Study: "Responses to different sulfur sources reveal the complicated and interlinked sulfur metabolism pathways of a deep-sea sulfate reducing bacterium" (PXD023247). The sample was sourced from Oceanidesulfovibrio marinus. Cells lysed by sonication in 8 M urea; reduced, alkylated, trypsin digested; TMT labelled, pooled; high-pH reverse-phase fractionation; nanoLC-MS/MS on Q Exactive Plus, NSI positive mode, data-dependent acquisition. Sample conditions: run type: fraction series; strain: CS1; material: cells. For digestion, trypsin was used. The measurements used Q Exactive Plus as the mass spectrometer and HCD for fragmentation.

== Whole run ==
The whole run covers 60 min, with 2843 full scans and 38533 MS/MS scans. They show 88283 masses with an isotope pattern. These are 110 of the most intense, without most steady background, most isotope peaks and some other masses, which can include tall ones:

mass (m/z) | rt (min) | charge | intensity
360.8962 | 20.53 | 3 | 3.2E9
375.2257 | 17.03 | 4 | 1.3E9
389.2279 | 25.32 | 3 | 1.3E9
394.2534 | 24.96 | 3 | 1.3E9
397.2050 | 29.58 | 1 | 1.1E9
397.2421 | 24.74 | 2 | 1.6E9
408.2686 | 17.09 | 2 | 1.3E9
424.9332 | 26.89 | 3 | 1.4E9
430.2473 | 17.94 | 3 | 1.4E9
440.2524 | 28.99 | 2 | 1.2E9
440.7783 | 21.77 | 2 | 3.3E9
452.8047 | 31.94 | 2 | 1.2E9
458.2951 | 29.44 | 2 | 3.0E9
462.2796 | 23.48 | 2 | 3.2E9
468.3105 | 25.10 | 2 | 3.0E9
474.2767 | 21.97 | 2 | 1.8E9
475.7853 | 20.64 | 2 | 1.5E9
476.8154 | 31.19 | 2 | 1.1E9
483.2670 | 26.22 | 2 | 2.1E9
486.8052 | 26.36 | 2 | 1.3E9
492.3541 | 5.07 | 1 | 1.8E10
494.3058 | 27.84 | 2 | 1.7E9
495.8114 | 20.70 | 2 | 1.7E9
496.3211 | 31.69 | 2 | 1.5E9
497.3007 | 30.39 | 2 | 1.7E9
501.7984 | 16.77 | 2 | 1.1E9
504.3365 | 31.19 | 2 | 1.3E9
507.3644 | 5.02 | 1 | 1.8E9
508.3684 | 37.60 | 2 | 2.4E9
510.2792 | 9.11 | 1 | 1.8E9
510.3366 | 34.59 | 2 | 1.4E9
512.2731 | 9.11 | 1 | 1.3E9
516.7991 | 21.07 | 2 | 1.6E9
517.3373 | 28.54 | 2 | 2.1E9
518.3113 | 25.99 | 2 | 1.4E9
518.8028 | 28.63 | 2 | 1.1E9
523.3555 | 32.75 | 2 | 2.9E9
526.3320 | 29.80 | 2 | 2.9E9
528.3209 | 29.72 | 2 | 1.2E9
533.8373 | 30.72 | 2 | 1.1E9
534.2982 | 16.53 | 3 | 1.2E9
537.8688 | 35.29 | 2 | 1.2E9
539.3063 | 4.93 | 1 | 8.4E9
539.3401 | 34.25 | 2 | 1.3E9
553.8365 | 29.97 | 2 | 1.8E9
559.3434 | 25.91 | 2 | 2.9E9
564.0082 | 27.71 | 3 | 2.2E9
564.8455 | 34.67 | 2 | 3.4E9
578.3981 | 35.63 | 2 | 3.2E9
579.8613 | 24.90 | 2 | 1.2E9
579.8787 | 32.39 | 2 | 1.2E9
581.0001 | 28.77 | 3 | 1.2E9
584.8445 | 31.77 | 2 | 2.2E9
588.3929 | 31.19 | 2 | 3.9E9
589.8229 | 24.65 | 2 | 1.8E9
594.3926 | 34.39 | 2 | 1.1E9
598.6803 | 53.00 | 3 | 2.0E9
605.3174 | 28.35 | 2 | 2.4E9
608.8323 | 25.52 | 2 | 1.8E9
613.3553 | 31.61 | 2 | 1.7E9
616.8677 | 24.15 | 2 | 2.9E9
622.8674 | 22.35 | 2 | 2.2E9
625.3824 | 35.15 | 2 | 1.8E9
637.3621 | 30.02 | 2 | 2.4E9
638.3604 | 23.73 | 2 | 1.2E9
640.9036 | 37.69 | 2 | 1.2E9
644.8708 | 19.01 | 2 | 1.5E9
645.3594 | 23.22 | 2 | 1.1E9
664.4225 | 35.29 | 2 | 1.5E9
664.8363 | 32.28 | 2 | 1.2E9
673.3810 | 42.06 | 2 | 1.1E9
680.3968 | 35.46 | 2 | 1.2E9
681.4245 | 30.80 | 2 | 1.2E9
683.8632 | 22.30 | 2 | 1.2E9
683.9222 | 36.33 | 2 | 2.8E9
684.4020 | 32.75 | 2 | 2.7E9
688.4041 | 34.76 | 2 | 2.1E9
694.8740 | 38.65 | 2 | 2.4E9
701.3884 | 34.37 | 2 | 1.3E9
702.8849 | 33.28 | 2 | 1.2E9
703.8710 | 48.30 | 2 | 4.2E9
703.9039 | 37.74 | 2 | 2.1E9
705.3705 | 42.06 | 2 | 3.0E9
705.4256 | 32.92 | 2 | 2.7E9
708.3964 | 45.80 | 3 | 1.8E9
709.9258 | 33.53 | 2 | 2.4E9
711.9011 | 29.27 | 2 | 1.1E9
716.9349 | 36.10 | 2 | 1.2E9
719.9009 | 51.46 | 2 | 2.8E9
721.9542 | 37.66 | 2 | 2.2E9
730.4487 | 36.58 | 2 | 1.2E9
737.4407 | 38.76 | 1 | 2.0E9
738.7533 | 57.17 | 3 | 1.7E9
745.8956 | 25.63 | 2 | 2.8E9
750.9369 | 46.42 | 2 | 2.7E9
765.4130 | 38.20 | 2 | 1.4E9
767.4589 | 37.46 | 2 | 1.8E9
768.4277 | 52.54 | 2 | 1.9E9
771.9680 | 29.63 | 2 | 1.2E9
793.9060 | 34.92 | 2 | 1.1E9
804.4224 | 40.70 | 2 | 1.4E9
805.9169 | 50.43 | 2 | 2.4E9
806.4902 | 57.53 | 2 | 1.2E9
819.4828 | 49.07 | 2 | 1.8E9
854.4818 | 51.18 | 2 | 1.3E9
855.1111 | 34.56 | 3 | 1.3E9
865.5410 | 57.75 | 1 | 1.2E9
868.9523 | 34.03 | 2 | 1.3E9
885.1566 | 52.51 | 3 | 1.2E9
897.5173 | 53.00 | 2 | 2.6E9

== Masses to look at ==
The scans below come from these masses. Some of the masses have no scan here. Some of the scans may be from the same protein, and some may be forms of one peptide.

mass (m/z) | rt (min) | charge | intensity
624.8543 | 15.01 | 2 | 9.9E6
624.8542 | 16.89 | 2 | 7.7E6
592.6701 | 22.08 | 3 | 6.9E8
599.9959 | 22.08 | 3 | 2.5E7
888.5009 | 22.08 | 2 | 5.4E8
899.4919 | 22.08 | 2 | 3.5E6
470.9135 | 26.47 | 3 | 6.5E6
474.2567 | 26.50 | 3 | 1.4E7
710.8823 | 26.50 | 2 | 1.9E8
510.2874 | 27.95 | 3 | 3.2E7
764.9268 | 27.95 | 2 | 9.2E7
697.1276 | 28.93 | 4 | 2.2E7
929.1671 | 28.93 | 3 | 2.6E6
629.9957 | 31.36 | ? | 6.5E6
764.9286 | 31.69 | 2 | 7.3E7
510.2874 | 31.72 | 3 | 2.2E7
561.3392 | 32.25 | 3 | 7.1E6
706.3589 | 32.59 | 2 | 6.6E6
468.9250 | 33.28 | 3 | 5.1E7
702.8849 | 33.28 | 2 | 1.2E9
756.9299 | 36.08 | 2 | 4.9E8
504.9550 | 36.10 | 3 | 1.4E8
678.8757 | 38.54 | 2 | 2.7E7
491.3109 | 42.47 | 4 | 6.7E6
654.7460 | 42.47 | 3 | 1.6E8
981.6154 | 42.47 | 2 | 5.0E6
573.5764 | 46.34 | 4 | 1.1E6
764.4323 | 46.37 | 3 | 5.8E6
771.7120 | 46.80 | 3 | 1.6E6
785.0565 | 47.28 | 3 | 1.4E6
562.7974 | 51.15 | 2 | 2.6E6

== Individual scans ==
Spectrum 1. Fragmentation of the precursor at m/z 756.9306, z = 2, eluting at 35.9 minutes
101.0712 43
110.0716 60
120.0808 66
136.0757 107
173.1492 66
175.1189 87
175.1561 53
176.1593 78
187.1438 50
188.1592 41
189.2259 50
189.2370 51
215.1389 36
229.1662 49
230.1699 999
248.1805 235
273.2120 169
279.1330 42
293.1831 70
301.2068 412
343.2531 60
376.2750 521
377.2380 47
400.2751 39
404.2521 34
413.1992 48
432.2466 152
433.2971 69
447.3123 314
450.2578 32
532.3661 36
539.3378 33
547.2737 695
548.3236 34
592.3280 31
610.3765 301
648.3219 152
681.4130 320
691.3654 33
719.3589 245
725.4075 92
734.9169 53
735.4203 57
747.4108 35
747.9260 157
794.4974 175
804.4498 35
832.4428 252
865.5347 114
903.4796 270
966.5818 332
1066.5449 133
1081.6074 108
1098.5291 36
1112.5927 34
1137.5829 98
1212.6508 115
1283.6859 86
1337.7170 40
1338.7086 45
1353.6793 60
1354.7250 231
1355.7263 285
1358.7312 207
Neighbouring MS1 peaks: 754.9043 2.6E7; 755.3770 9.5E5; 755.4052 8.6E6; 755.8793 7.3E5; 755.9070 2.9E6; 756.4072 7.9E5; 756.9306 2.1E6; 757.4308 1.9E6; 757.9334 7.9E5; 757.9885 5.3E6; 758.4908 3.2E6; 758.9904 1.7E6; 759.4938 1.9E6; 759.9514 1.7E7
Sequence: [TMT6plex]-AMDTALAYAK[TMT6plex] (prob. 99%)
Annotated peaks: Y immonium 136.0757, whole tag 230.1699, a1 273.2120, b1 301.2068, y1 376.2750, a2 404.2521, b2 432.2466, y2 447.3123, b3 547.2737, y3 610.3765, b4 648.3219, y4 681.4130, a5 691.3654, b5 719.3589, precursor-H2O²⁺ 747.9260, y5 794.4974, a6 804.4498, b6 832.4428, y6 865.5347, b7 903.4796, y7 966.5818, b8 1066.5449, y8 1081.6074, b9 1137.5829, y9 1212.6508

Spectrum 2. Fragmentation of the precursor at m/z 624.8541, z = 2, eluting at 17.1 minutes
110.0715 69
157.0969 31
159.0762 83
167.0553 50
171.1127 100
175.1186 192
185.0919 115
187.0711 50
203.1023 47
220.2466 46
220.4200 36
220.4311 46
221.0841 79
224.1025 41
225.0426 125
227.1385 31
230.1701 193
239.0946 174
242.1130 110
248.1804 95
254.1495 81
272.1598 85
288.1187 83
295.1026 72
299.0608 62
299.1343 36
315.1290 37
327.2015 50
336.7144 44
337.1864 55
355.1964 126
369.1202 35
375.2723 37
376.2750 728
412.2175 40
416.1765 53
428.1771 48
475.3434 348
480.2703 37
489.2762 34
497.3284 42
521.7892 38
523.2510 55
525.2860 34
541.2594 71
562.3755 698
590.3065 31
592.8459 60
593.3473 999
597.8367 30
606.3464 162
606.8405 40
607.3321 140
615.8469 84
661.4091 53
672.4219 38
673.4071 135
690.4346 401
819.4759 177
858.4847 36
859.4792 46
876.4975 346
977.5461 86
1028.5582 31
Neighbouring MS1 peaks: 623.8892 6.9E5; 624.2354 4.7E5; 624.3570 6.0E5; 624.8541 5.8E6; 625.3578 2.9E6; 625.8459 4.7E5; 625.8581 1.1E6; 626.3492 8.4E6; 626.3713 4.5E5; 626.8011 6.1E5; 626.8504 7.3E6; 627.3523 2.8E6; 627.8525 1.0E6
Sequence: LGTTGEQSVK[TMT6plex] (prob. 99%)
Annotated peaks: int. GT 159.0762, b2 171.1127, int. TT-H2O 185.0919, int. GE 187.0711, int. TT 203.1023, whole tag 230.1701, b3-H2O 254.1495, b3 272.1598, int. TGE 288.1187, int. GEQ 315.1290, b4-H2O 355.1964, y1 376.2750, b5-H2O 412.2175, int. TGEQ 416.1765, y2 475.3434, y7-H2O²⁺ 480.2703, y7²⁺ 489.2762, b6-H2O 541.2594, y3 562.3755, precursor-H2O²⁺ 615.8469, y4-H2O 672.4219, y4-NH3 673.4071, y4 690.4346, y5 819.4759, y6-H2O 858.4847, y6-NH3 859.4792, y6 876.4975, y7 977.5461

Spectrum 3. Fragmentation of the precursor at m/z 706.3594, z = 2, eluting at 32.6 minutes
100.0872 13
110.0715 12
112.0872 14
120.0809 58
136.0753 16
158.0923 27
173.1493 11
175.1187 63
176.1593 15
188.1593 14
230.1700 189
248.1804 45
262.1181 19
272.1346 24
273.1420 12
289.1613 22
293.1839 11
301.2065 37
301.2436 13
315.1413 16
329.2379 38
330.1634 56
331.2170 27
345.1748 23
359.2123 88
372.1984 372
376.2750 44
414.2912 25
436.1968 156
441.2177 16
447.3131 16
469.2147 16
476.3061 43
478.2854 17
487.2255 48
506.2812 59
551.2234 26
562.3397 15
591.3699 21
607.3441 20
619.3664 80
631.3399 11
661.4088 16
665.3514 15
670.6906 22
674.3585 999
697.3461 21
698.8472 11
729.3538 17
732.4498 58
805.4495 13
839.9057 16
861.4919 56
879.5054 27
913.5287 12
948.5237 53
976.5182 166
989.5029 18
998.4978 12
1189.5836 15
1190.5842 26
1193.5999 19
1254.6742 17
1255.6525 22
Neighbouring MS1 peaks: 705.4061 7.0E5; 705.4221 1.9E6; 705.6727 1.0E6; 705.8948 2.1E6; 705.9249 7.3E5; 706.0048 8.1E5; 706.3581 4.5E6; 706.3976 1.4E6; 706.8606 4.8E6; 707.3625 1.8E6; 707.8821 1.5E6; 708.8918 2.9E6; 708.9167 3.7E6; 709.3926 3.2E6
Sequence: [TMT6plex]-EFILEN[Deamidated]M[Oxidation]GGR (prob. 99%)
Annotated peaks: R-NH3 immonium 112.0872, F immonium 120.0809, y1-NH3 158.0923, y1 175.1187, whole tag 230.1700, y3-NH3 272.1346, y3 289.1613, a1 331.2170, b1 359.2123, y4-CH4SO 372.1984, y4 436.1968, a2 478.2854, y5-CH4SO 487.2255, b2 506.2812, y5 551.2234, a3 591.3699, b3 619.3664, precursor-CH4SO²⁺ 674.3585, precursor-H2O²⁺ 697.3461, y7-CH4SO 729.3538, b4 732.4498, b5 861.4919, a6 948.5237, b6 976.5182, y9-CH4SO 989.5029

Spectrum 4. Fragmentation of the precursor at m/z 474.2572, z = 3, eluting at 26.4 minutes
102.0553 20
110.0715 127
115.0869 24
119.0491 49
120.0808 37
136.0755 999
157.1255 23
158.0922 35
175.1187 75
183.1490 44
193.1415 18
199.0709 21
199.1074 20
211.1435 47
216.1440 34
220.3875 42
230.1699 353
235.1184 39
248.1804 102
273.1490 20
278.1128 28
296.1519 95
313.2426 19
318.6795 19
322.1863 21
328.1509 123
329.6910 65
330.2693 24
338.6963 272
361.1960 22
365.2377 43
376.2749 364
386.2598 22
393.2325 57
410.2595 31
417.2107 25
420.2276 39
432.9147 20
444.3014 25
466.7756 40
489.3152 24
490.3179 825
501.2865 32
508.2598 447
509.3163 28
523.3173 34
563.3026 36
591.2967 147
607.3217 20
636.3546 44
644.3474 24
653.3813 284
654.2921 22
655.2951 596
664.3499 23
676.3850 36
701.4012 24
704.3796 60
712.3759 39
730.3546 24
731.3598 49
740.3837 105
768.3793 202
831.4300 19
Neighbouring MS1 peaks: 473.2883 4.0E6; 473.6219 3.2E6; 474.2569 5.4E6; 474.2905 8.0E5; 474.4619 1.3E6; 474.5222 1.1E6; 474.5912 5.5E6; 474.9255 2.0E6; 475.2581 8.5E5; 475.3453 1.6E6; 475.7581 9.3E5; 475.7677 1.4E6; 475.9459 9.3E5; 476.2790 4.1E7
Sequence: [TMT6plex]-YDM[Oxidation]IYNK[TMT6plex] (prob. 99%)
Annotated peaks: Y immonium 136.0755, whole tag 230.1699, int. YN 278.1128, y3-NH3²⁺ 318.6795, a1 365.2377, y1 376.2749, b1 393.2325, y2 490.3179, b2 508.2598, b3-CH4SO 591.2967, y3-NH3 636.3546, y3 653.3813, b3 655.2951, b4-CH4SO 704.3796, a4 740.3837, b4 768.3793

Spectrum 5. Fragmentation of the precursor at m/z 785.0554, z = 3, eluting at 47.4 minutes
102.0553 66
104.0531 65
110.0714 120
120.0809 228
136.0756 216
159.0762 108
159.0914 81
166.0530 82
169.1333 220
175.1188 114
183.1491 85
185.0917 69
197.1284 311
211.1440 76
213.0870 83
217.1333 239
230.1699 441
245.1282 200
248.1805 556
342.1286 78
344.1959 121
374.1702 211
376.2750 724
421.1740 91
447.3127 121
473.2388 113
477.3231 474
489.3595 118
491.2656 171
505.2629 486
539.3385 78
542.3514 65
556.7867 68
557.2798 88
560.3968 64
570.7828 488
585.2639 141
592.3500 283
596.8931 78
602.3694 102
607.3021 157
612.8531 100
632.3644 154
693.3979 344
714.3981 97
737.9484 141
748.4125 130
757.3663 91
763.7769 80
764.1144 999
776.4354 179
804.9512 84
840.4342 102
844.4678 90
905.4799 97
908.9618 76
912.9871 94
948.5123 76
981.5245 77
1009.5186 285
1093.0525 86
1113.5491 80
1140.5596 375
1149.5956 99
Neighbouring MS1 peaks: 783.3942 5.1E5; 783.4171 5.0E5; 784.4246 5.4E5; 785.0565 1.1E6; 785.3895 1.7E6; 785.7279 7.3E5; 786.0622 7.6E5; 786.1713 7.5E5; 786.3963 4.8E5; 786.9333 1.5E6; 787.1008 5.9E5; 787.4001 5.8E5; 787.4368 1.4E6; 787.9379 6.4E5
Sequence: LRVGFESGYMPFEM[Oxidation]TDTK[TMT6plex] (prob. 85%)
Annotated peaks: E immonium 102.0553, M immonium 104.0531, F immonium 120.0809, Y immonium 136.0756, whole tag 230.1699, int. PFE 374.1702, y1 376.2750, int. GFES 421.1740, y2 477.3231, b9²⁺ 505.2629, b10²⁺ 570.7828, y3 592.3500, y8²⁺ 607.3021, y4 693.3979, b13²⁺ 757.3663, y5-CH4SO 776.4354, y5 840.4342, y6-CH4SO 905.4799, b9 1009.5186, b10 1140.5596, y8-CH4SO 1149.5956

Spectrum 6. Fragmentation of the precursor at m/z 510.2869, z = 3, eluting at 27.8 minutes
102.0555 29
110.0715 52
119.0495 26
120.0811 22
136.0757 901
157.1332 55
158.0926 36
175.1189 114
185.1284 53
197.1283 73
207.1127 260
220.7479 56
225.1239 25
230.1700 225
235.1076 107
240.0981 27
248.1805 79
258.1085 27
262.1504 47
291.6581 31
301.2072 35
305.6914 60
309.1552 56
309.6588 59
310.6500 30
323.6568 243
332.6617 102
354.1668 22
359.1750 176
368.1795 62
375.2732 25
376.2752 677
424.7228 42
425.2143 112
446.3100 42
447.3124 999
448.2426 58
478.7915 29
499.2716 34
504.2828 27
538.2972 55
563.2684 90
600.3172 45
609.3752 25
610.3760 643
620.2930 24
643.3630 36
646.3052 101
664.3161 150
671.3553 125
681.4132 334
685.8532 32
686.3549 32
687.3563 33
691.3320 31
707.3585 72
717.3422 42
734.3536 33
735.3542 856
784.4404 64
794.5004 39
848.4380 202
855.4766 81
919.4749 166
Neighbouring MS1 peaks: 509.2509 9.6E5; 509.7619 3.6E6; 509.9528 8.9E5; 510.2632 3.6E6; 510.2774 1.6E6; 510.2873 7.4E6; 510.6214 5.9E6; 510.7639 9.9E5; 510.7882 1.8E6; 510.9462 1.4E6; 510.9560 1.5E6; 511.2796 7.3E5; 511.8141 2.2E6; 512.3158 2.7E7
Compared with scan 1, this peptide measures about 15.99 Da heavier. Shared peaks include that scan's b1, y1, y2, y3, y4 and y5. Moved by the same mass: that scan's b2 to 448.2426, b3 to 563.2684, b4 to 664.3161, b5 to 735.3542, b6 to 848.4380.
Sequence: [TMT6plex]-AM[Oxidation]DTALAYAK[TMT6plex] (prob. 99%)
Annotated peaks: Y immonium 136.0757, int. AL-CO 157.1332, int. AL 185.1284, int. AY-CO 207.1127, whole tag 230.1700, int. AY 235.1076, b1 301.2072, y3²⁺ 305.6914, y1 376.2752, y2 447.3124, b2 448.2426, b3-CH4SO 499.2716, precursor-H2O³⁺ 504.2828, b3 563.2684, b4-CH4SO 600.3172, y3 610.3760, b4-H2O 646.3052, b4 664.3161, b5-CH4SO 671.3553, y4 681.4132, a5 707.3585, b5-H2O 717.3422, b5 735.3542, b6-CH4SO 784.4404, y5 794.5004, b6 848.4380, b7-CH4SO 855.4766, b7 919.4749

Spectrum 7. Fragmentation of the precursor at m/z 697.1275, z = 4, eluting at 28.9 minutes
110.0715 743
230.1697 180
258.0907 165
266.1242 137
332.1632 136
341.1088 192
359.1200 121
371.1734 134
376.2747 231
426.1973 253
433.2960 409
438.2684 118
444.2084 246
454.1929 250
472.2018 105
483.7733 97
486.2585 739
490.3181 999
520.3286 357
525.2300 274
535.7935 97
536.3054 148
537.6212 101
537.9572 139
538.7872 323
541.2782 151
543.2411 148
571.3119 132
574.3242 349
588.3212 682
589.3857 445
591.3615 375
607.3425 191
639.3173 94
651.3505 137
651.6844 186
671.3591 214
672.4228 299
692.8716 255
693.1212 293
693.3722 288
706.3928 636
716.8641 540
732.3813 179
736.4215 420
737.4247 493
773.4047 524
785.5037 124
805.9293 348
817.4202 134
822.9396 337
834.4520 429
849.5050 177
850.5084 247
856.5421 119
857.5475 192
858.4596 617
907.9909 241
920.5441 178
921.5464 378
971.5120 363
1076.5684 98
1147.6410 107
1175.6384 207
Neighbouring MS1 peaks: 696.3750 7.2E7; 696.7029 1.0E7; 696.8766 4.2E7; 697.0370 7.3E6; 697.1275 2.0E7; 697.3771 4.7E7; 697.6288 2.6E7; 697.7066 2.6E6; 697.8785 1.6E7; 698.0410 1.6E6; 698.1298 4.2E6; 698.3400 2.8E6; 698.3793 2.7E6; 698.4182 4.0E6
Sequence: [TMT6plex]-RVYEQGGGVPC[Carbamidomethyl]LVAVHQDASGK[TMT6plex] (prob. 99%)
Annotated peaks: H immonium 110.0715, whole tag 230.1697, int. PC[Carbamidomethyl] 258.0907, int. HQ 266.1242, int. PC[Carbamidomethyl]L 371.1734, y1 376.2747, y2 433.2960, y7²⁺ 486.2585, y3 520.3286, y8²⁺ 535.7935, y13³⁺ 537.6212, y13³⁺ isotope 537.9572, b8²⁺ 538.7872, int. PC[Carbamidomethyl]LVA 541.2782, y9²⁺ 571.3119, b9²⁺ 588.3212, y4 591.3615, b16³⁺ 651.3505, b16³⁺ isotope 651.6844, precursor-NH3⁴⁺ 692.8716, precursor-NH3⁴⁺ isotope 693.1212, precursor-NH3⁴⁺ 2nd isotope 693.3722, y5 706.3928, b11²⁺ 716.8641, b18³⁺ 732.3813, b12²⁺ 773.4047, y13²⁺ 805.9293, y6-NH3 817.4202, b13²⁺ 822.9396, y6 834.4520, b14²⁺ 858.4596, b15²⁺ 907.9909, y7 971.5120, b8 1076.5684, a9 1147.6410, b9 1175.6384

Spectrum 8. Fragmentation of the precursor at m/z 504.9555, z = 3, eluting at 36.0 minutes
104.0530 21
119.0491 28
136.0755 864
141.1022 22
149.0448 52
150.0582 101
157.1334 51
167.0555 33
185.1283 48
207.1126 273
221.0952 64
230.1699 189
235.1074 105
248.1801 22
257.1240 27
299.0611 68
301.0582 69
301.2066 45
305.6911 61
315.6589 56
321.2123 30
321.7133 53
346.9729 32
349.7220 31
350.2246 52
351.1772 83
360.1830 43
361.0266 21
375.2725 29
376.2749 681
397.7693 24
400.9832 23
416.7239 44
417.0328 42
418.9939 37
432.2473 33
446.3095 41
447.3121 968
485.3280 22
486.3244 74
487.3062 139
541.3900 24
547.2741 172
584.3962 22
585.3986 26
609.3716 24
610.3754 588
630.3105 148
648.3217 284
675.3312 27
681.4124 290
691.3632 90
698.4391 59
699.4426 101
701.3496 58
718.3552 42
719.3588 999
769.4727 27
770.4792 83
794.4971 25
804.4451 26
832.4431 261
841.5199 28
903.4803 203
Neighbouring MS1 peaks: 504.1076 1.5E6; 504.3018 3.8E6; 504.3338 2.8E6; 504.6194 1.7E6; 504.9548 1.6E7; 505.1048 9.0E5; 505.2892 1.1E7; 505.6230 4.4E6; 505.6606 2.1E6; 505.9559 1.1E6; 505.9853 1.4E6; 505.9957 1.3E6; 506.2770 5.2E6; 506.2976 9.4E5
The same neutral mass as scan 1, at another charge and at about the same time. Recurring here: that scan's b5, b6, b7, y1, y2, y3, y4 and y5.
Sequence: [TMT6plex]-AMDTALAYAK[TMT6plex] (prob. 99%)
Annotated peaks: M immonium 104.0530, Y immonium 136.0755, int. AL-CO 157.1334, int. AL 185.1283, int. AY-CO 207.1126, whole tag 230.1699, int. AY 235.1074, b1 301.2066, y3²⁺ 305.6911, y1 376.2749, b2 432.2473, y2 447.3121, b3 547.2741, y3 610.3754, b4-H2O 630.3105, b4 648.3217, y4 681.4124, a5 691.3632, b5-H2O 701.3496, b5 719.3588, y5 794.4971, a6 804.4451, b6 832.4431, b7 903.4803

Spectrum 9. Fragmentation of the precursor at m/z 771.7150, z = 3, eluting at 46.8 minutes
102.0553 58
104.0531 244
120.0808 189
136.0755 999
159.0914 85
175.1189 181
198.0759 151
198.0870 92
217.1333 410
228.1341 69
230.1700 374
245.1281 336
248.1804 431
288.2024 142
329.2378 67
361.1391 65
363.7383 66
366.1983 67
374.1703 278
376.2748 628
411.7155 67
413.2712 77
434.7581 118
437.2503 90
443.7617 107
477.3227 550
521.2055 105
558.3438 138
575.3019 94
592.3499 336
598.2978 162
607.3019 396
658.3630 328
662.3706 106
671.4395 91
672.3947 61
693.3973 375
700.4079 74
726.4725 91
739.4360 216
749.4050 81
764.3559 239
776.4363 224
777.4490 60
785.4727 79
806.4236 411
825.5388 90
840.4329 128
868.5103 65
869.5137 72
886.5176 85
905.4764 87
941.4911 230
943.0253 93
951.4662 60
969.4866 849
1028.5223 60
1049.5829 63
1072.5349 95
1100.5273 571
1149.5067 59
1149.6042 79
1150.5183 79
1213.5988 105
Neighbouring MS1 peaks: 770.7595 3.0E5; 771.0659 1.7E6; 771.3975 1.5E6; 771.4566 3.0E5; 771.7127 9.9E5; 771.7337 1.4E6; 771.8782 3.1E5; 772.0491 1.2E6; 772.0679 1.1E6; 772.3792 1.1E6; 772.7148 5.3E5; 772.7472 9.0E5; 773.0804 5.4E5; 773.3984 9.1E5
Compared with scan 5, this peptide measures about 40.02 Da lighter. Recurring here: scan 5's y1, y2, y3, y4, y5 and y8²⁺. Moved by the same mass: scan 5's b9 to 969.4866 (b7 here), b10 to 1100.5273 (b8 here).
Sequence: [TMT6plex]-VGFESGYMPFEM[Oxidation]TDTK[TMT6plex] (prob. 99%)
Annotated peaks: E immonium 102.0553, M immonium 104.0531, F immonium 120.0808, Y immonium 136.0755, int. PF-CO 217.1333, whole tag 230.1700, int. PF 245.1281, b1 329.2378, int. PFE 374.1703, y1 376.2748, y5-H2O²⁺ 411.7155, y2 477.3227, int. PFEM[Oxidation] 521.2055, y8-CH4SO²⁺ 575.3019, y3 592.3499, y8-H2O²⁺ 598.2978, y8²⁺ 607.3019, b4 662.3706, y4 693.3973, b5 749.4050, y5-CH4SO 776.4363, b6 806.4236, y5 840.4329, y6-CH4SO 905.4764, a7 941.4911, b7 969.4866, a8 1072.5349, b8 1100.5273, y8-CH4SO 1149.6042, y8 1213.5988

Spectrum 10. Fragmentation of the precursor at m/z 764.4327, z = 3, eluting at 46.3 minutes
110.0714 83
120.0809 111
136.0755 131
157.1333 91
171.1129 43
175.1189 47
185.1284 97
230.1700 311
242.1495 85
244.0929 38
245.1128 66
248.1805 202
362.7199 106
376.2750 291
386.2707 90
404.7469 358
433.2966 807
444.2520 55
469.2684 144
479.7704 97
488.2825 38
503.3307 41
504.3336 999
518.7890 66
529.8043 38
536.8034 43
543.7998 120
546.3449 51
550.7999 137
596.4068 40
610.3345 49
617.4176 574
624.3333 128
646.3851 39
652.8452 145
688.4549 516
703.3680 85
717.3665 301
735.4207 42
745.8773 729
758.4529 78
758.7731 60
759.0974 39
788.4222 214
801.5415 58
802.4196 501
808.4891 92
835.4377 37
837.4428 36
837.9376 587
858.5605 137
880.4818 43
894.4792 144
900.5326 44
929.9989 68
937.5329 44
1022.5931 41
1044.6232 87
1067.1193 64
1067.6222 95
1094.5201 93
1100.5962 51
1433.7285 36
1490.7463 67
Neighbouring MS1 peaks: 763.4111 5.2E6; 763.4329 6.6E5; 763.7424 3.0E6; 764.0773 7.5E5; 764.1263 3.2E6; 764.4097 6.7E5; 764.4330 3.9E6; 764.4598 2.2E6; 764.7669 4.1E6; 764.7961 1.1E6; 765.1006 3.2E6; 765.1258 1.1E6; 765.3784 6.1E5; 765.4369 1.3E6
Sequence: [TMT6plex]-RPLPDEYFGEGLALAGK[TMT6plex] (prob. 99%)
Annotated peaks: F immonium 120.0809, Y immonium 136.0755, int. LA-CO 157.1333, int. GL 171.1129, int. LA 185.1284, whole tag 230.1700, int. GLA 242.1495, int. GEG 244.0929, y1 376.2750, b1 386.2707, b5²⁺ 404.7469, y2 433.2966, b6²⁺ 469.2684, y3 504.3336, b7²⁺ 550.7999, b3 596.4068, y4 617.4176, b8²⁺ 624.3333, b9²⁺ 652.8452, y5 688.4549, b10²⁺ 717.3665, b11²⁺ 745.8773, y6 801.5415, b12²⁺ 802.4196, b5 808.4891, b13²⁺ 837.9376, y7 858.5605, b14²⁺ 894.4792, b15²⁺ 929.9989, b6 937.5329, y9 1044.6232, b7 1100.5962, b10 1433.7285, b11 1490.7463

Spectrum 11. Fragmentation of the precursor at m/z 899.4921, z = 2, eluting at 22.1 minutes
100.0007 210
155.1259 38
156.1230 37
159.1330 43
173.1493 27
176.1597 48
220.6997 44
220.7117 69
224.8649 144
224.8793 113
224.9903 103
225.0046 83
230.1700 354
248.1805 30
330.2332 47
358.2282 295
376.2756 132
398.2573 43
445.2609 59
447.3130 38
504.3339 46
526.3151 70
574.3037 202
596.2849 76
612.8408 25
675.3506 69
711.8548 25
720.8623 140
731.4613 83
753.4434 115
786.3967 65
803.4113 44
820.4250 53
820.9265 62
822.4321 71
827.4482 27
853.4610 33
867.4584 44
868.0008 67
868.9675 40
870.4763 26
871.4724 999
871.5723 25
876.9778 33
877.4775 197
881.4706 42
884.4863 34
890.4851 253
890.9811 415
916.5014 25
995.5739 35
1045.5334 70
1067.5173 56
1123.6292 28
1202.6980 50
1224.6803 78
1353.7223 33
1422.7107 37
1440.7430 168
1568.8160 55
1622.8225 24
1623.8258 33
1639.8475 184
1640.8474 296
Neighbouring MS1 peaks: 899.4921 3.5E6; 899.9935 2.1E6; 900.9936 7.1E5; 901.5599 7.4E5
Sequence: [TMT6plex]-QSETQIEQVGAK[TMT6plex] and a sodium ion in place of a proton (+21.982 Da), position not fixed by the fragments (prob. 90%)
Annotated peaks: whole tag 230.1700, a1 330.2332, b1 358.2282, y1 376.2756, b2 445.2609, y2 447.3130, y3 504.3339, b3 574.3037, y9²⁺ 612.8408, b4 675.3506, y5 731.4613, b5 803.4113, precursor-H2O²⁺ 890.4851, precursor-NH3²⁺ 890.9811, b6 916.5014, y7 995.5739, b7 1067.5173, y8 1123.6292, y9 1224.6803, y10 1353.7223, b11 1422.7107, y11 1440.7430

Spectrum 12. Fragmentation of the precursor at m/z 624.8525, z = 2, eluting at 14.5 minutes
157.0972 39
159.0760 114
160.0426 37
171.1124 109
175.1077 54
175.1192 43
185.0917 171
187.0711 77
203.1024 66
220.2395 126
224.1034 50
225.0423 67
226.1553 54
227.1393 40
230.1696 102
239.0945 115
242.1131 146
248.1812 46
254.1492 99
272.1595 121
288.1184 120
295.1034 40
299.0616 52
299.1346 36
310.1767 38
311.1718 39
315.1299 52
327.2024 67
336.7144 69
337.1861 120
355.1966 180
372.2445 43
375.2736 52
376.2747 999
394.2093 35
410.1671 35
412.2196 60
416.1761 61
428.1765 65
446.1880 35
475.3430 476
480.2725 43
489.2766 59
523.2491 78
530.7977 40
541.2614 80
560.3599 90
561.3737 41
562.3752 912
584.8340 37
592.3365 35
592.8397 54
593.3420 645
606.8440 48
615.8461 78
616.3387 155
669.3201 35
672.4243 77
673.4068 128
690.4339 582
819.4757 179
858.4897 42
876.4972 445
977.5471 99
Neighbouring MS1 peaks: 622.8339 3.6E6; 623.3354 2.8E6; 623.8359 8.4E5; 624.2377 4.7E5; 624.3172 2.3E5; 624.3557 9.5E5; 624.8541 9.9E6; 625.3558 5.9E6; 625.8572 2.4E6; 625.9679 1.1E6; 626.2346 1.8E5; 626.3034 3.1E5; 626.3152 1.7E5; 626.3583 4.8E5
Same precursor as scan 2, but 3 min earlier. Recurring here: that scan's y1, y2, y3, y4, y5, y6, y7 and y7²⁺.
Sequence: LGTTGEQSVK[TMT6plex] (prob. 99%)
Annotated peaks: int. GT 159.0760, b2 171.1124, int. TT-CO 175.1077, int. TT-H2O 185.0917, int. GE 187.0711, int. TT 203.1024, whole tag 230.1696, b3-H2O 254.1492, b3 272.1595, int. TGE 288.1184, int. GEQ 315.1299, b4-H2O 355.1966, y1 376.2747, b5-H2O 412.2196, int. TGEQ 416.1761, y2 475.3430, y7-H2O²⁺ 480.2725, y7²⁺ 489.2766, y8-H2O²⁺ 530.7977, b6-H2O 541.2614, y3 562.3752, precursor-H2O²⁺ 615.8461, precursor-NH3²⁺ 616.3387, b7-H2O 669.3201, y4-H2O 672.4243, y4-NH3 673.4068, y4 690.4339, y5 819.4757, y6-H2O 858.4897, y6 876.4972, y7 977.5471

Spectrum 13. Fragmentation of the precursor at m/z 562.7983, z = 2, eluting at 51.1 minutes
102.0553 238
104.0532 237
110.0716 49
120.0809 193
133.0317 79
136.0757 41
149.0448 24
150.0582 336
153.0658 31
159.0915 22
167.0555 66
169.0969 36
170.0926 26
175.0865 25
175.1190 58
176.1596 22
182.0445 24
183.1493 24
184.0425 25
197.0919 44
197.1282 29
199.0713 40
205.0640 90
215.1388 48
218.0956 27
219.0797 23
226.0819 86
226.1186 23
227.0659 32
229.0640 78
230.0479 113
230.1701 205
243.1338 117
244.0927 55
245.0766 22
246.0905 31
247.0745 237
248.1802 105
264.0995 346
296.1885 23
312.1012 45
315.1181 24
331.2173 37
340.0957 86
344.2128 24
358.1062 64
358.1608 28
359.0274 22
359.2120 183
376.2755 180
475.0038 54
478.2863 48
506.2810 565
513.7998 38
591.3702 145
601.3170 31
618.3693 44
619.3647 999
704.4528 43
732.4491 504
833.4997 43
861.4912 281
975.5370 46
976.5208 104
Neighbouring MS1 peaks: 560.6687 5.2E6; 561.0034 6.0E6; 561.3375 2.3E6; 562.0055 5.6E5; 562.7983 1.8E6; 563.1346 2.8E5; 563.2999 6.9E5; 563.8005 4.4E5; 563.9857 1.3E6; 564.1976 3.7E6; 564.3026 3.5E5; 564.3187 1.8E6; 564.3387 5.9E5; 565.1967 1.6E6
Relative to scan 3, the neutral mass is about 287.12 Da lighter. Recurring here: scan 3's b1, b2, b3, b4 and b5. Moved by the same mass: that scan's y5 to 264.0995 (y2 here).
Sequence: [TMT6plex]-EFILENM (prob. 98%)
Annotated peaks: E immonium 102.0553, M immonium 104.0532, F immonium 120.0809, y1 150.0582, int. LE-CO 215.1388, int. EN-H2O 226.0819, whole tag 230.1701, int. LE 243.1338, int. EN 244.0927, y2-H2O 246.0905, y2-NH3 247.0745, y2 264.0995, a1 331.2173, b1 359.2120, a2 478.2863, b2 506.2810, a3 591.3702, b3 619.3647, a4 704.4528, b4 732.4491, a5 833.4997, b5 861.4912, b6 975.5370

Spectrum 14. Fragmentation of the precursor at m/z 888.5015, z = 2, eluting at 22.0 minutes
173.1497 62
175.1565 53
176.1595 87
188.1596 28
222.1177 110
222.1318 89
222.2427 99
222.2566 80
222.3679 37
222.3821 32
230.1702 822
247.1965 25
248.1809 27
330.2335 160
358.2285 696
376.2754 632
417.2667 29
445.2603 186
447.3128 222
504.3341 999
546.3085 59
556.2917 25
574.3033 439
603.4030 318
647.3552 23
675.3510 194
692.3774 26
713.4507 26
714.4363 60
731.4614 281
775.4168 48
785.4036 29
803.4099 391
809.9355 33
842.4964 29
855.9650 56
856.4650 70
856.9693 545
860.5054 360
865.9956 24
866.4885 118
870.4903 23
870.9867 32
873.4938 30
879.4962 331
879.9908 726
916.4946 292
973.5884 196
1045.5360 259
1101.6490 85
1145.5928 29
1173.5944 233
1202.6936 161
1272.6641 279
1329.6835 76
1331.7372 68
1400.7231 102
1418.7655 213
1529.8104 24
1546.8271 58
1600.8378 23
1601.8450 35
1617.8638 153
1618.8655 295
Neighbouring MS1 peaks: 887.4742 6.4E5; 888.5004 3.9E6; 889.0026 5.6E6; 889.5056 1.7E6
Against scan 11, this peptide measures about 21.98 Da lighter. Shared peaks include scan 11's b3, b4, b5, b6, y1, y2, y3 and y5. Moved by the same mass: that scan's b7 to 1045.5360, b11 to 1400.7231, y7 to 973.5884, y8 to 1101.6490, y9 to 1202.6936.
Sequence: [TMT6plex]-QSETQIEQVGAK[TMT6plex] (prob. 99%)
Annotated peaks: whole tag 230.1702, a1 330.2335, b1 358.2285, y1 376.2754, a2 417.2667, b2 445.2603, y2 447.3128, y3 504.3341, a3 546.3085, b3-H2O 556.2917, b3 574.3033, y4 603.4030, a4 647.3552, b4 675.3510, y5-NH3 714.4363, y5 731.4614, a5 775.4168, b5-H2O 785.4036, b5 803.4099, y6-H2O 842.4964, y6 860.5054, precursor-H2O²⁺ 879.4962, precursor-NH3²⁺ 879.9908, b6 916.4946, y7 973.5884, b7 1045.5360, y8 1101.6490, a8 1145.5928, b8 1173.5944, y9 1202.6936, b9 1272.6641, b10 1329.6835, y10 1331.7372, b11 1400.7231, y11 1418.7655

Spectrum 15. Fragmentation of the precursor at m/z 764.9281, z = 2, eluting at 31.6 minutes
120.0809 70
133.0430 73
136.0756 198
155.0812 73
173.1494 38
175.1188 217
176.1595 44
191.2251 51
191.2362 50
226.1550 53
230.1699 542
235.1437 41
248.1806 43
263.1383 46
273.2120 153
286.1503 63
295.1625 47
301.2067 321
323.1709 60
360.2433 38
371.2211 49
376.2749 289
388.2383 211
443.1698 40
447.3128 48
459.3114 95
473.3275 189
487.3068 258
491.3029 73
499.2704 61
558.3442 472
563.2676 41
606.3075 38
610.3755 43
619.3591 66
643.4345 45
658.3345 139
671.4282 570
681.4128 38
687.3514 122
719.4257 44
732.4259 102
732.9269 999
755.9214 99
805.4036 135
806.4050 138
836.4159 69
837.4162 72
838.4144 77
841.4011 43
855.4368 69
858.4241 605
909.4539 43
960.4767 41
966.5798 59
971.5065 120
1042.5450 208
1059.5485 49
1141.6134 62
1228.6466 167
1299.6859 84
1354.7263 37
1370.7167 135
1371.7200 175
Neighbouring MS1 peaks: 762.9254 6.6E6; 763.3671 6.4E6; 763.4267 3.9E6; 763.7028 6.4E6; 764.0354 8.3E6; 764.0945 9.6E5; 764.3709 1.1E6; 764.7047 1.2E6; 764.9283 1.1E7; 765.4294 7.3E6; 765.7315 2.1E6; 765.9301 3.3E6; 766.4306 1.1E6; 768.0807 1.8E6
Sequence: [TMT6plex]-ASVALPGGC[Carbamidomethyl]AIGAR (prob. 85%); or [TMT6plex]-AM[Oxidation]DTALAYAK[TMT6plex] (prob. 10%)
Another sequence also explains some of the peaks.
Annotated peaks (best match): C(cam) immonium 133.0430, int. PG 155.0812, y1 175.1188, whole tag 230.1699, a1 273.2120, y3-NH3 286.1503, b1 301.2067, a2 360.2433, b2 388.2383, int. PGGC[Carbamidomethyl]A 443.1698, a3 459.3114, b3 487.3068, b4 558.3442, y13-NH3²⁺ 606.3075, a5 643.4345, b5 671.4282, precursor-H2O²⁺ 755.9214, y9-NH3 841.4011, y9 858.4241, y10 971.5065, b9 1042.5450, y12 1141.6134, y13 1228.6466, b13 1354.7263
Likely interfering peptide: [TMT6plex]-ANQDFPGVC[Carbamidomethyl]YAGC[Carbamidomethyl]QDK[TMT6plex] (3+), giving y1 376.2749, y2 491.3029, y3 619.3591, b4 658.3345, b5 805.4036, y5 836.4159

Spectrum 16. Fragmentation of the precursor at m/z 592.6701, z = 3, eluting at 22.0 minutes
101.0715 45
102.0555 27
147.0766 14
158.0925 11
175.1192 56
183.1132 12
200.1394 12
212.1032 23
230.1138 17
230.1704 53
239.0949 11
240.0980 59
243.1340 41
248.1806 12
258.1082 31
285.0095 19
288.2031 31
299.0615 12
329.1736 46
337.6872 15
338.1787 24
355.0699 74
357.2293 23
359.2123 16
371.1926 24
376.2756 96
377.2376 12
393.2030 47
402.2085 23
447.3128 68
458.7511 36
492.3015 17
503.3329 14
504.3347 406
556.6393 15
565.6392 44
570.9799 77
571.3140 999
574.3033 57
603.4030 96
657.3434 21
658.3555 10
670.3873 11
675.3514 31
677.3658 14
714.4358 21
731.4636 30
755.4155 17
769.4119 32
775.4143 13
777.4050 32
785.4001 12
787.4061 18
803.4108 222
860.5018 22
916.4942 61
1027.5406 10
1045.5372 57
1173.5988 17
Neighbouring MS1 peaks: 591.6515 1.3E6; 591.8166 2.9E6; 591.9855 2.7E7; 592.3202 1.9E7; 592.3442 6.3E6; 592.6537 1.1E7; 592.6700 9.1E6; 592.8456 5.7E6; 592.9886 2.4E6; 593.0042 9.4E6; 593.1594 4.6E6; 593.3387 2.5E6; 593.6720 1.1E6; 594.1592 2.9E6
Same neutral mass as scan 14, in a different charge state and at about the same time. Recurring here: scan 14's b7, b8, y1, y2, y3, y4, y5 and y6.
Sequence: [TMT6plex]-QSETQIEQVGAK[TMT6plex] (prob. 99%)
Annotated peaks: Q immonium 101.0715, E immonium 102.0555, whole tag 230.1704, int. QIE 371.1926, y1 376.2756, y2 447.3128, y3 504.3347, b3 574.3033, y4 603.4030, b4-H2O 657.3434, b4 675.3514, y5-NH3 714.4358, y5 731.4636, a5 775.4143, b5-H2O 785.4001, b5 803.4108, y6 860.5018, b6 916.4942, b7 1045.5372, b8 1173.5988

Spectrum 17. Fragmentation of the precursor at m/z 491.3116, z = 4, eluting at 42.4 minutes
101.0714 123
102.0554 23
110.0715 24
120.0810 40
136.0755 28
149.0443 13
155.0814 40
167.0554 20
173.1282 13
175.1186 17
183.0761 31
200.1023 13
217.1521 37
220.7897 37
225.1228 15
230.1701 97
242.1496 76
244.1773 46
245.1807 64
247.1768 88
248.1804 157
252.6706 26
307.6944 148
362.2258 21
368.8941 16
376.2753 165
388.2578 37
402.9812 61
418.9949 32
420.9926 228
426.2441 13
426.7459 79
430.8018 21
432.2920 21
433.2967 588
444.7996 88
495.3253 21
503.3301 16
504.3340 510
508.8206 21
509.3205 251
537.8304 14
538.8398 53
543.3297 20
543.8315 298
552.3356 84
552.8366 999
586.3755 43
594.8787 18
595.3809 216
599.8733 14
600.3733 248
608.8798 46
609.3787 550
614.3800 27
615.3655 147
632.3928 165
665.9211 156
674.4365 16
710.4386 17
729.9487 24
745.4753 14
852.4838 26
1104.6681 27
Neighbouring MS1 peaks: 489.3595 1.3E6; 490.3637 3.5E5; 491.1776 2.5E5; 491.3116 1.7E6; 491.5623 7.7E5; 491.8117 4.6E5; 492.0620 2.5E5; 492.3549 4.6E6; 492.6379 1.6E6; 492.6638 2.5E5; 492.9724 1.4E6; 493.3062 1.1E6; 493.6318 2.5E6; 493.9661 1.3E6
Sequence: [TMT6plex]-K[TMT6plex]STIESILQAGK[TMT6plex] (prob. 99%)
Annotated peaks: Q immonium 101.0714, E immonium 102.0554, int. QA 200.1023, y2²⁺ 217.1521, whole tag 230.1701, int. LQ 242.1496, y3²⁺ 252.6706, y1 376.2753, b3²⁺ 388.2578, y2 433.2967, b4²⁺ 444.7996, y3 504.3340, b5²⁺ 509.3205, b6-H2O²⁺ 543.8315, b6²⁺ 552.8366, b7-H2O²⁺ 600.3733, b7²⁺ 609.3787, y4-H2O 614.3800, y4-NH3 615.3655, y4 632.3928, b8²⁺ 665.9211, b9²⁺ 729.9487, y5 745.4753, b6 1104.6681

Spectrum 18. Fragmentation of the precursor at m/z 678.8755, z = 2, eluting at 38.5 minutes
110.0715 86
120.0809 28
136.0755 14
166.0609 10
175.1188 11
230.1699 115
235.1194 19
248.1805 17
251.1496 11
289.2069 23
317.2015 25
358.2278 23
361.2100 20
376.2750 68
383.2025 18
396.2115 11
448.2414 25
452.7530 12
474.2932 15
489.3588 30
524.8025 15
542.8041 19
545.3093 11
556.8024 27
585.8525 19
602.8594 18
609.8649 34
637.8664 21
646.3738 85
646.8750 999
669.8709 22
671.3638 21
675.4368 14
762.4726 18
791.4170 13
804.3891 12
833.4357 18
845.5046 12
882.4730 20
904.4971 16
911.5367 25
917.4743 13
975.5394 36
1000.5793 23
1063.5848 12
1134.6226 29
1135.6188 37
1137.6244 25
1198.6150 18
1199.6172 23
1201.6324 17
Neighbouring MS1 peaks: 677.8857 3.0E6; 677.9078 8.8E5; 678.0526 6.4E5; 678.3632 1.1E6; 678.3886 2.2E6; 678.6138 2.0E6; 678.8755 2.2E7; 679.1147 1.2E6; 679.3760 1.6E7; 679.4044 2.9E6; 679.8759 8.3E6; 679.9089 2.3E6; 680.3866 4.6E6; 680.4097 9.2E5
Sequence: [TMT6plex]-SMM[Oxidation]SWLK[TMT6plex] (prob. 90%)
Annotated peaks: whole tag 230.1699, a1 289.2069, b1 317.2015, y1 376.2750, b2 448.2414, y2 489.3588, precursor-CH4SO²⁺ 646.8750, precursor-H2O²⁺ 669.8709, y3 675.4368, y4 762.4726, b5-CH4SO 804.3891, y5-CH4SO 845.5046, b6-CH4SO 917.4743

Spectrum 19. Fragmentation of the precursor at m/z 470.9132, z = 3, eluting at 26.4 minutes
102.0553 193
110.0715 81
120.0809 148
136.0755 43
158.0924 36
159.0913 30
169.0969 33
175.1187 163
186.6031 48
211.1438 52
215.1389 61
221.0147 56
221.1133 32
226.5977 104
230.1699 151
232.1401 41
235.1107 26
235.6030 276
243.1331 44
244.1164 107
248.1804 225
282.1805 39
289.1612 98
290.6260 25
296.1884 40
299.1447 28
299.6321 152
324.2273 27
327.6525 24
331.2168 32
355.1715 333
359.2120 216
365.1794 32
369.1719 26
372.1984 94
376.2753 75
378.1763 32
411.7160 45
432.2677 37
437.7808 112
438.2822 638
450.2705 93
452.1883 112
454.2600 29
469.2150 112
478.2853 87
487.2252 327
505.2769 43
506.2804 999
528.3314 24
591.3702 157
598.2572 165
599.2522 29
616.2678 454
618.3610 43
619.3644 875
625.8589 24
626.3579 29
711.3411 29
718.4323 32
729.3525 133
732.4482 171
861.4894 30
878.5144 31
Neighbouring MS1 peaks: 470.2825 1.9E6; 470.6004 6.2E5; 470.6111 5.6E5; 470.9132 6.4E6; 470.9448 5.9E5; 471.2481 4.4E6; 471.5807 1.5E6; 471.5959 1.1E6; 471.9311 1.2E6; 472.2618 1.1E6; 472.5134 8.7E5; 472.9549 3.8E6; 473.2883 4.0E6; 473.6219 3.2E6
Against scan 3, this peptide measures about 0.99 Da lighter. Recurring here: scan 3's b1, b2, b3, b4, b5, y1 and y3.
Sequence: [TMT6plex]-EFILENM[Oxidation]GGR (prob. 99%)
Annotated peaks: E immonium 102.0553, F immonium 120.0809, y1-NH3 158.0924, y1 175.1187, whole tag 230.1699, y2 232.1401, y3 289.1612, a1 331.2168, b1 359.2120, y4-CH4SO 372.1984, a2 478.2853, b2 506.2804, a3 591.3702, b3 619.3644, b4 732.4482, b5 861.4894

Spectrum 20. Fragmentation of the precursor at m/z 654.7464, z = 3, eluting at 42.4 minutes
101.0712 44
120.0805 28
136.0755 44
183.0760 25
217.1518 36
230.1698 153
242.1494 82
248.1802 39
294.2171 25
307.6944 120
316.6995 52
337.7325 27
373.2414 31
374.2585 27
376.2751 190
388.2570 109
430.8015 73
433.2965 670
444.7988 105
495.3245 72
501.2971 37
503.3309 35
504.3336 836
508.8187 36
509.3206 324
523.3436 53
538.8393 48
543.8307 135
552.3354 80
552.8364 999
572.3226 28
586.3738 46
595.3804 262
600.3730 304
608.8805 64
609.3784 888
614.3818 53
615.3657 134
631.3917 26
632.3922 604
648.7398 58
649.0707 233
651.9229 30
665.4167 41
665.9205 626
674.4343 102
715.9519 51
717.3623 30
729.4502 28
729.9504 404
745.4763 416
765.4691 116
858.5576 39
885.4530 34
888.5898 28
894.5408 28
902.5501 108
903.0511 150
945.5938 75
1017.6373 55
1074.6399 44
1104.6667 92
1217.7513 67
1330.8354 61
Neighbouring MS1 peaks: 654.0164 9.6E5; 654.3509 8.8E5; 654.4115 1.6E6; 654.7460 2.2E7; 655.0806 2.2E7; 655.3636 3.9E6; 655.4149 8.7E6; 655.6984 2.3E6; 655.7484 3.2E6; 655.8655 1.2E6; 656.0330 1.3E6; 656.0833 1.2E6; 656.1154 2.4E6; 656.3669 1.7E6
Same neutral mass as scan 17, in a different charge state and at about the same time. The peaks in common include scan 17's b8²⁺, b9²⁺, y1, y2, y2²⁺, y3, y4 and y5.
Sequence: [TMT6plex]-K[TMT6plex]STIESILQAGK[TMT6plex] (prob. 99%)
Annotated peaks: Q immonium 101.0712, y2²⁺ 217.1518, whole tag 230.1698, int. LQ 242.1494, b1²⁺ 294.2171, y4²⁺ 316.6995, b2²⁺ 337.7325, y5²⁺ 373.2414, y1 376.2751, b3²⁺ 388.2570, y2 433.2965, b4²⁺ 444.7988, y3 504.3336, b5²⁺ 509.3206, b6-H2O²⁺ 543.8307, b6²⁺ 552.8364, b7-H2O²⁺ 600.3730, b7²⁺ 609.3784, y4-H2O 614.3818, y4-NH3 615.3657, y4 632.3922, precursor-H2O³⁺ 648.7398, precursor-NH3³⁺ 649.0707, b8²⁺ 665.9205, b9²⁺ 729.9504, y5 745.4763, b10²⁺ 765.4691, y6 858.5576, b4 888.5898, y7 945.5938, b5 1017.6373, y8 1074.6399, b6 1104.6667, b7 1217.7513, b8 1330.8354

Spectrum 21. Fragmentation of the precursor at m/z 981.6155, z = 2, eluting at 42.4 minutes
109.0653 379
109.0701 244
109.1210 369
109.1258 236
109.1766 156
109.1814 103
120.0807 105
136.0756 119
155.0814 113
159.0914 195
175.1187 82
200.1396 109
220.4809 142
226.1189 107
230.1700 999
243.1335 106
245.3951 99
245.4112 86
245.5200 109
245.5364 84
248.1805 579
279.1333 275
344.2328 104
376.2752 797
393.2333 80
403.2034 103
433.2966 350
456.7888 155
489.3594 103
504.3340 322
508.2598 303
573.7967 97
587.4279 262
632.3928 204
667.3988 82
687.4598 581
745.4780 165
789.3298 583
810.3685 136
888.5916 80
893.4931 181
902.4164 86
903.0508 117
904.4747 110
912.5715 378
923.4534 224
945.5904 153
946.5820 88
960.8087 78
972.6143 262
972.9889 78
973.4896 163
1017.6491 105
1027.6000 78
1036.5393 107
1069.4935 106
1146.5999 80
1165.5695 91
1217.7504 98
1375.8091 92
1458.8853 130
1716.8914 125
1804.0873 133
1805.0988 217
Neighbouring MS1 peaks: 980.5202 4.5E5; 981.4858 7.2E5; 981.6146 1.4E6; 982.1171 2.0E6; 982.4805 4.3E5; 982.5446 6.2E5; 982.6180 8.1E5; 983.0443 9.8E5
Same neutral mass as scan 17, in a different charge state and at about the same time. The peaks in common include that scan's y1, y2, y3, y4 and y5.
Sequence: [TMT6plex]-K[TMT6plex]STIESILQAGK[TMT6plex] (prob. 99%)
Annotated peaks: whole tag 230.1700, y1 376.2752, y2 433.2966, y3 504.3340, b1 587.4279, y4 632.3928, y5 745.4780, b4 888.5916, y7 945.5904, precursor-H2O²⁺ 972.6143, b7 1217.7504, y11 1375.8091, b9 1458.8853

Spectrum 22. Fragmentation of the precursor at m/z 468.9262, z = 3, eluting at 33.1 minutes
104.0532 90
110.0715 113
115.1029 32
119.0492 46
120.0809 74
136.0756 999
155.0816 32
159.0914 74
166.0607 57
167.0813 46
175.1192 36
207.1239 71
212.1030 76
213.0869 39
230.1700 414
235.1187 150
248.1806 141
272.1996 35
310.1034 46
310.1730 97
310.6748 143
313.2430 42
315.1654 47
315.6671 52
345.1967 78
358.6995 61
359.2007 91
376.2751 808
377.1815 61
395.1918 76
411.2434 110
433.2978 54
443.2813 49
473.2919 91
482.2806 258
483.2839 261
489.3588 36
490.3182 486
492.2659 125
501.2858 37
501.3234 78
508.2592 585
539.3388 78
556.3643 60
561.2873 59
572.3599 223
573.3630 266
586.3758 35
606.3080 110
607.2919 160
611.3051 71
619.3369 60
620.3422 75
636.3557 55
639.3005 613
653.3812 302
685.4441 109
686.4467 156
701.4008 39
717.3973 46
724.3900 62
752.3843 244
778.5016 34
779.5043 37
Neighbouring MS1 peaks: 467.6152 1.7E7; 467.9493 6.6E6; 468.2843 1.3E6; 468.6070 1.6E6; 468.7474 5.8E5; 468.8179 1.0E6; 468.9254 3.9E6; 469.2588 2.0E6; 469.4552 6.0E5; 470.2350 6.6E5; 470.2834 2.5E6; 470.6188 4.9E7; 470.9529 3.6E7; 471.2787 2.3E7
Compared with scan 4, this peptide measures about 15.99 Da lighter. Shared peaks include scan 4's b2, y1, y2 and y3. Shifted by that mass: that scan's b3 to 639.3005, b4 to 752.3843.
Sequence: [TMT6plex]-YDMIYNK[TMT6plex] (prob. 98%)
Annotated peaks: M immonium 104.0532, Y immonium 136.0756, whole tag 230.1700, y1 376.2751, y2-NH3 473.2919, y2 490.3182, b2 508.2592, a3 611.3051, y3-NH3 636.3557, b3 639.3005, y3 653.3812, a4 724.3900, b4 752.3843

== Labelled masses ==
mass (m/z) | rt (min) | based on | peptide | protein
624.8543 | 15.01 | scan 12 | LGTTGEQSVK[TMT6plex] | Amino acid ABC transporter substrate-binding protein (A0A6P1ZBH2)
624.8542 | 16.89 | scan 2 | LGTTGEQSVK[TMT6plex] | Amino acid ABC transporter substrate-binding protein (A0A6P1ZBH2)
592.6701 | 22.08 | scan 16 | [TMT6plex]-QSETQIEQVGAK[TMT6plex] | ilvC
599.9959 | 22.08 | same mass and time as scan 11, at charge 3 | [TMT6plex]-QSETQIEQVGAK[TMT6plex] plus a sodium ion in place of a proton (+21.982 Da), site not determined | ilvC
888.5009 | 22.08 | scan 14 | [TMT6plex]-QSETQIEQVGAK[TMT6plex] | ilvC
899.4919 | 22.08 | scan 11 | [TMT6plex]-QSETQIEQVGAK[TMT6plex] + a sodium ion in place of a proton (+21.982 Da) (site open) | ilvC
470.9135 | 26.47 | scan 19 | [TMT6plex]-EFILENM[Oxidation]GGR | ilvC
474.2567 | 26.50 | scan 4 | [TMT6plex]-YDM[Oxidation]IYNK[TMT6plex] | Amino acid ABC transporter substrate-binding protein (A0A6P1ZBH2)
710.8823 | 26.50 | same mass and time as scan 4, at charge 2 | [TMT6plex]-YDM[Oxidation]IYNK[TMT6plex] | Amino acid ABC transporter substrate-binding protein (A0A6P1ZBH2)
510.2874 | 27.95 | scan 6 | [TMT6plex]-AM[Oxidation]DTALAYAK[TMT6plex] | ilvC
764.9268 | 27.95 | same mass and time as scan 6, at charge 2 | [TMT6plex]-AM[Oxidation]DTALAYAK[TMT6plex] | ilvC
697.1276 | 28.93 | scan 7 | [TMT6plex]-RVYEQGGGVPC[Carbamidomethyl]LVAVHQDASGK[TMT6plex] | ilvC
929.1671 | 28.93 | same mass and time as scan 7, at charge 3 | [TMT6plex]-RVYEQGGGVPC[Carbamidomethyl]LVAVHQDASGK[TMT6plex] | ilvC
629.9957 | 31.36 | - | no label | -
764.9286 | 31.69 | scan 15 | [TMT6plex]-ASVALPGGC[Carbamidomethyl]AIGAR | murA
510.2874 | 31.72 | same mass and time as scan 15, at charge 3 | [TMT6plex]-ASVALPGGC[Carbamidomethyl]AIGAR | murA
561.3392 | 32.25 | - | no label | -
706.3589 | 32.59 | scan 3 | [TMT6plex]-EFILEN[Deamidated]M[Oxidation]GGR | ilvC
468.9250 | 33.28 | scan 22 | [TMT6plex]-YDMIYNK[TMT6plex] | Amino acid ABC transporter substrate-binding protein (A0A6P1ZBH2)
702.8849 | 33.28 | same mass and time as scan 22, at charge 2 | [TMT6plex]-YDMIYNK[TMT6plex] | Amino acid ABC transporter substrate-binding protein (A0A6P1ZBH2)
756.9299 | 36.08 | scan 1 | [TMT6plex]-AMDTALAYAK[TMT6plex] | ilvC
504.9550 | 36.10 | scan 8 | [TMT6plex]-AMDTALAYAK[TMT6plex] | ilvC
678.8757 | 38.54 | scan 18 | [TMT6plex]-SMM[Oxidation]SWLK[TMT6plex] | ilvC
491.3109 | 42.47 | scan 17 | [TMT6plex]-K[TMT6plex]STIESILQAGK[TMT6plex] | Amino acid ABC transporter substrate-binding protein (A0A6P1ZBH2)
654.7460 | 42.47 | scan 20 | [TMT6plex]-K[TMT6plex]STIESILQAGK[TMT6plex] | Amino acid ABC transporter substrate-binding protein (A0A6P1ZBH2)
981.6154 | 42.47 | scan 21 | [TMT6plex]-K[TMT6plex]STIESILQAGK[TMT6plex] | Amino acid ABC transporter substrate-binding protein (A0A6P1ZBH2)
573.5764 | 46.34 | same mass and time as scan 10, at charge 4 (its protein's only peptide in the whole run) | [TMT6plex]-RPLPDEYFGEGLALAGK[TMT6plex] | Glutaminyl-peptide cyclotransferase (A0ABX6NJW0) (rests on one peptide)
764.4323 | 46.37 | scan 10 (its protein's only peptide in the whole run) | [TMT6plex]-RPLPDEYFGEGLALAGK[TMT6plex] | Glutaminyl-peptide cyclotransferase (A0ABX6NJW0) (rests on one peptide)
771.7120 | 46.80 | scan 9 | [TMT6plex]-VGFESGYMPFEM[Oxidation]TDTK[TMT6plex] | Amino acid ABC transporter substrate-binding protein (A0A6P1ZBH2)
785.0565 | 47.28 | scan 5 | LRVGFESGYMPFEM[Oxidation]TDTK[TMT6plex] | Amino acid ABC transporter substrate-binding protein (A0A6P1ZBH2)
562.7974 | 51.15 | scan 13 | [TMT6plex]-EFILENM | ilvC

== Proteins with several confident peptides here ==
- Scans 1, 3, 6, 7, 8, 11, 13, 14, 16, 18 and 19: 6 peptides of Ketol-acid reductoisomerase (NADP(+)) (ilvC, A0A6P1ZGI2). These scans cover residues 137-168, 288-297, 307-318 and 321-327 of its 328 residues.
- Scans 2, 4, 5, 9, 12, 17, 20, 21 and 22: 5 peptides of Amino acid ABC transporter substrate-binding protein (DQK91_19230, A0A6P1ZBH2). These scans cover residues 28-57, 155-164 and 253-259 of its 272 residues.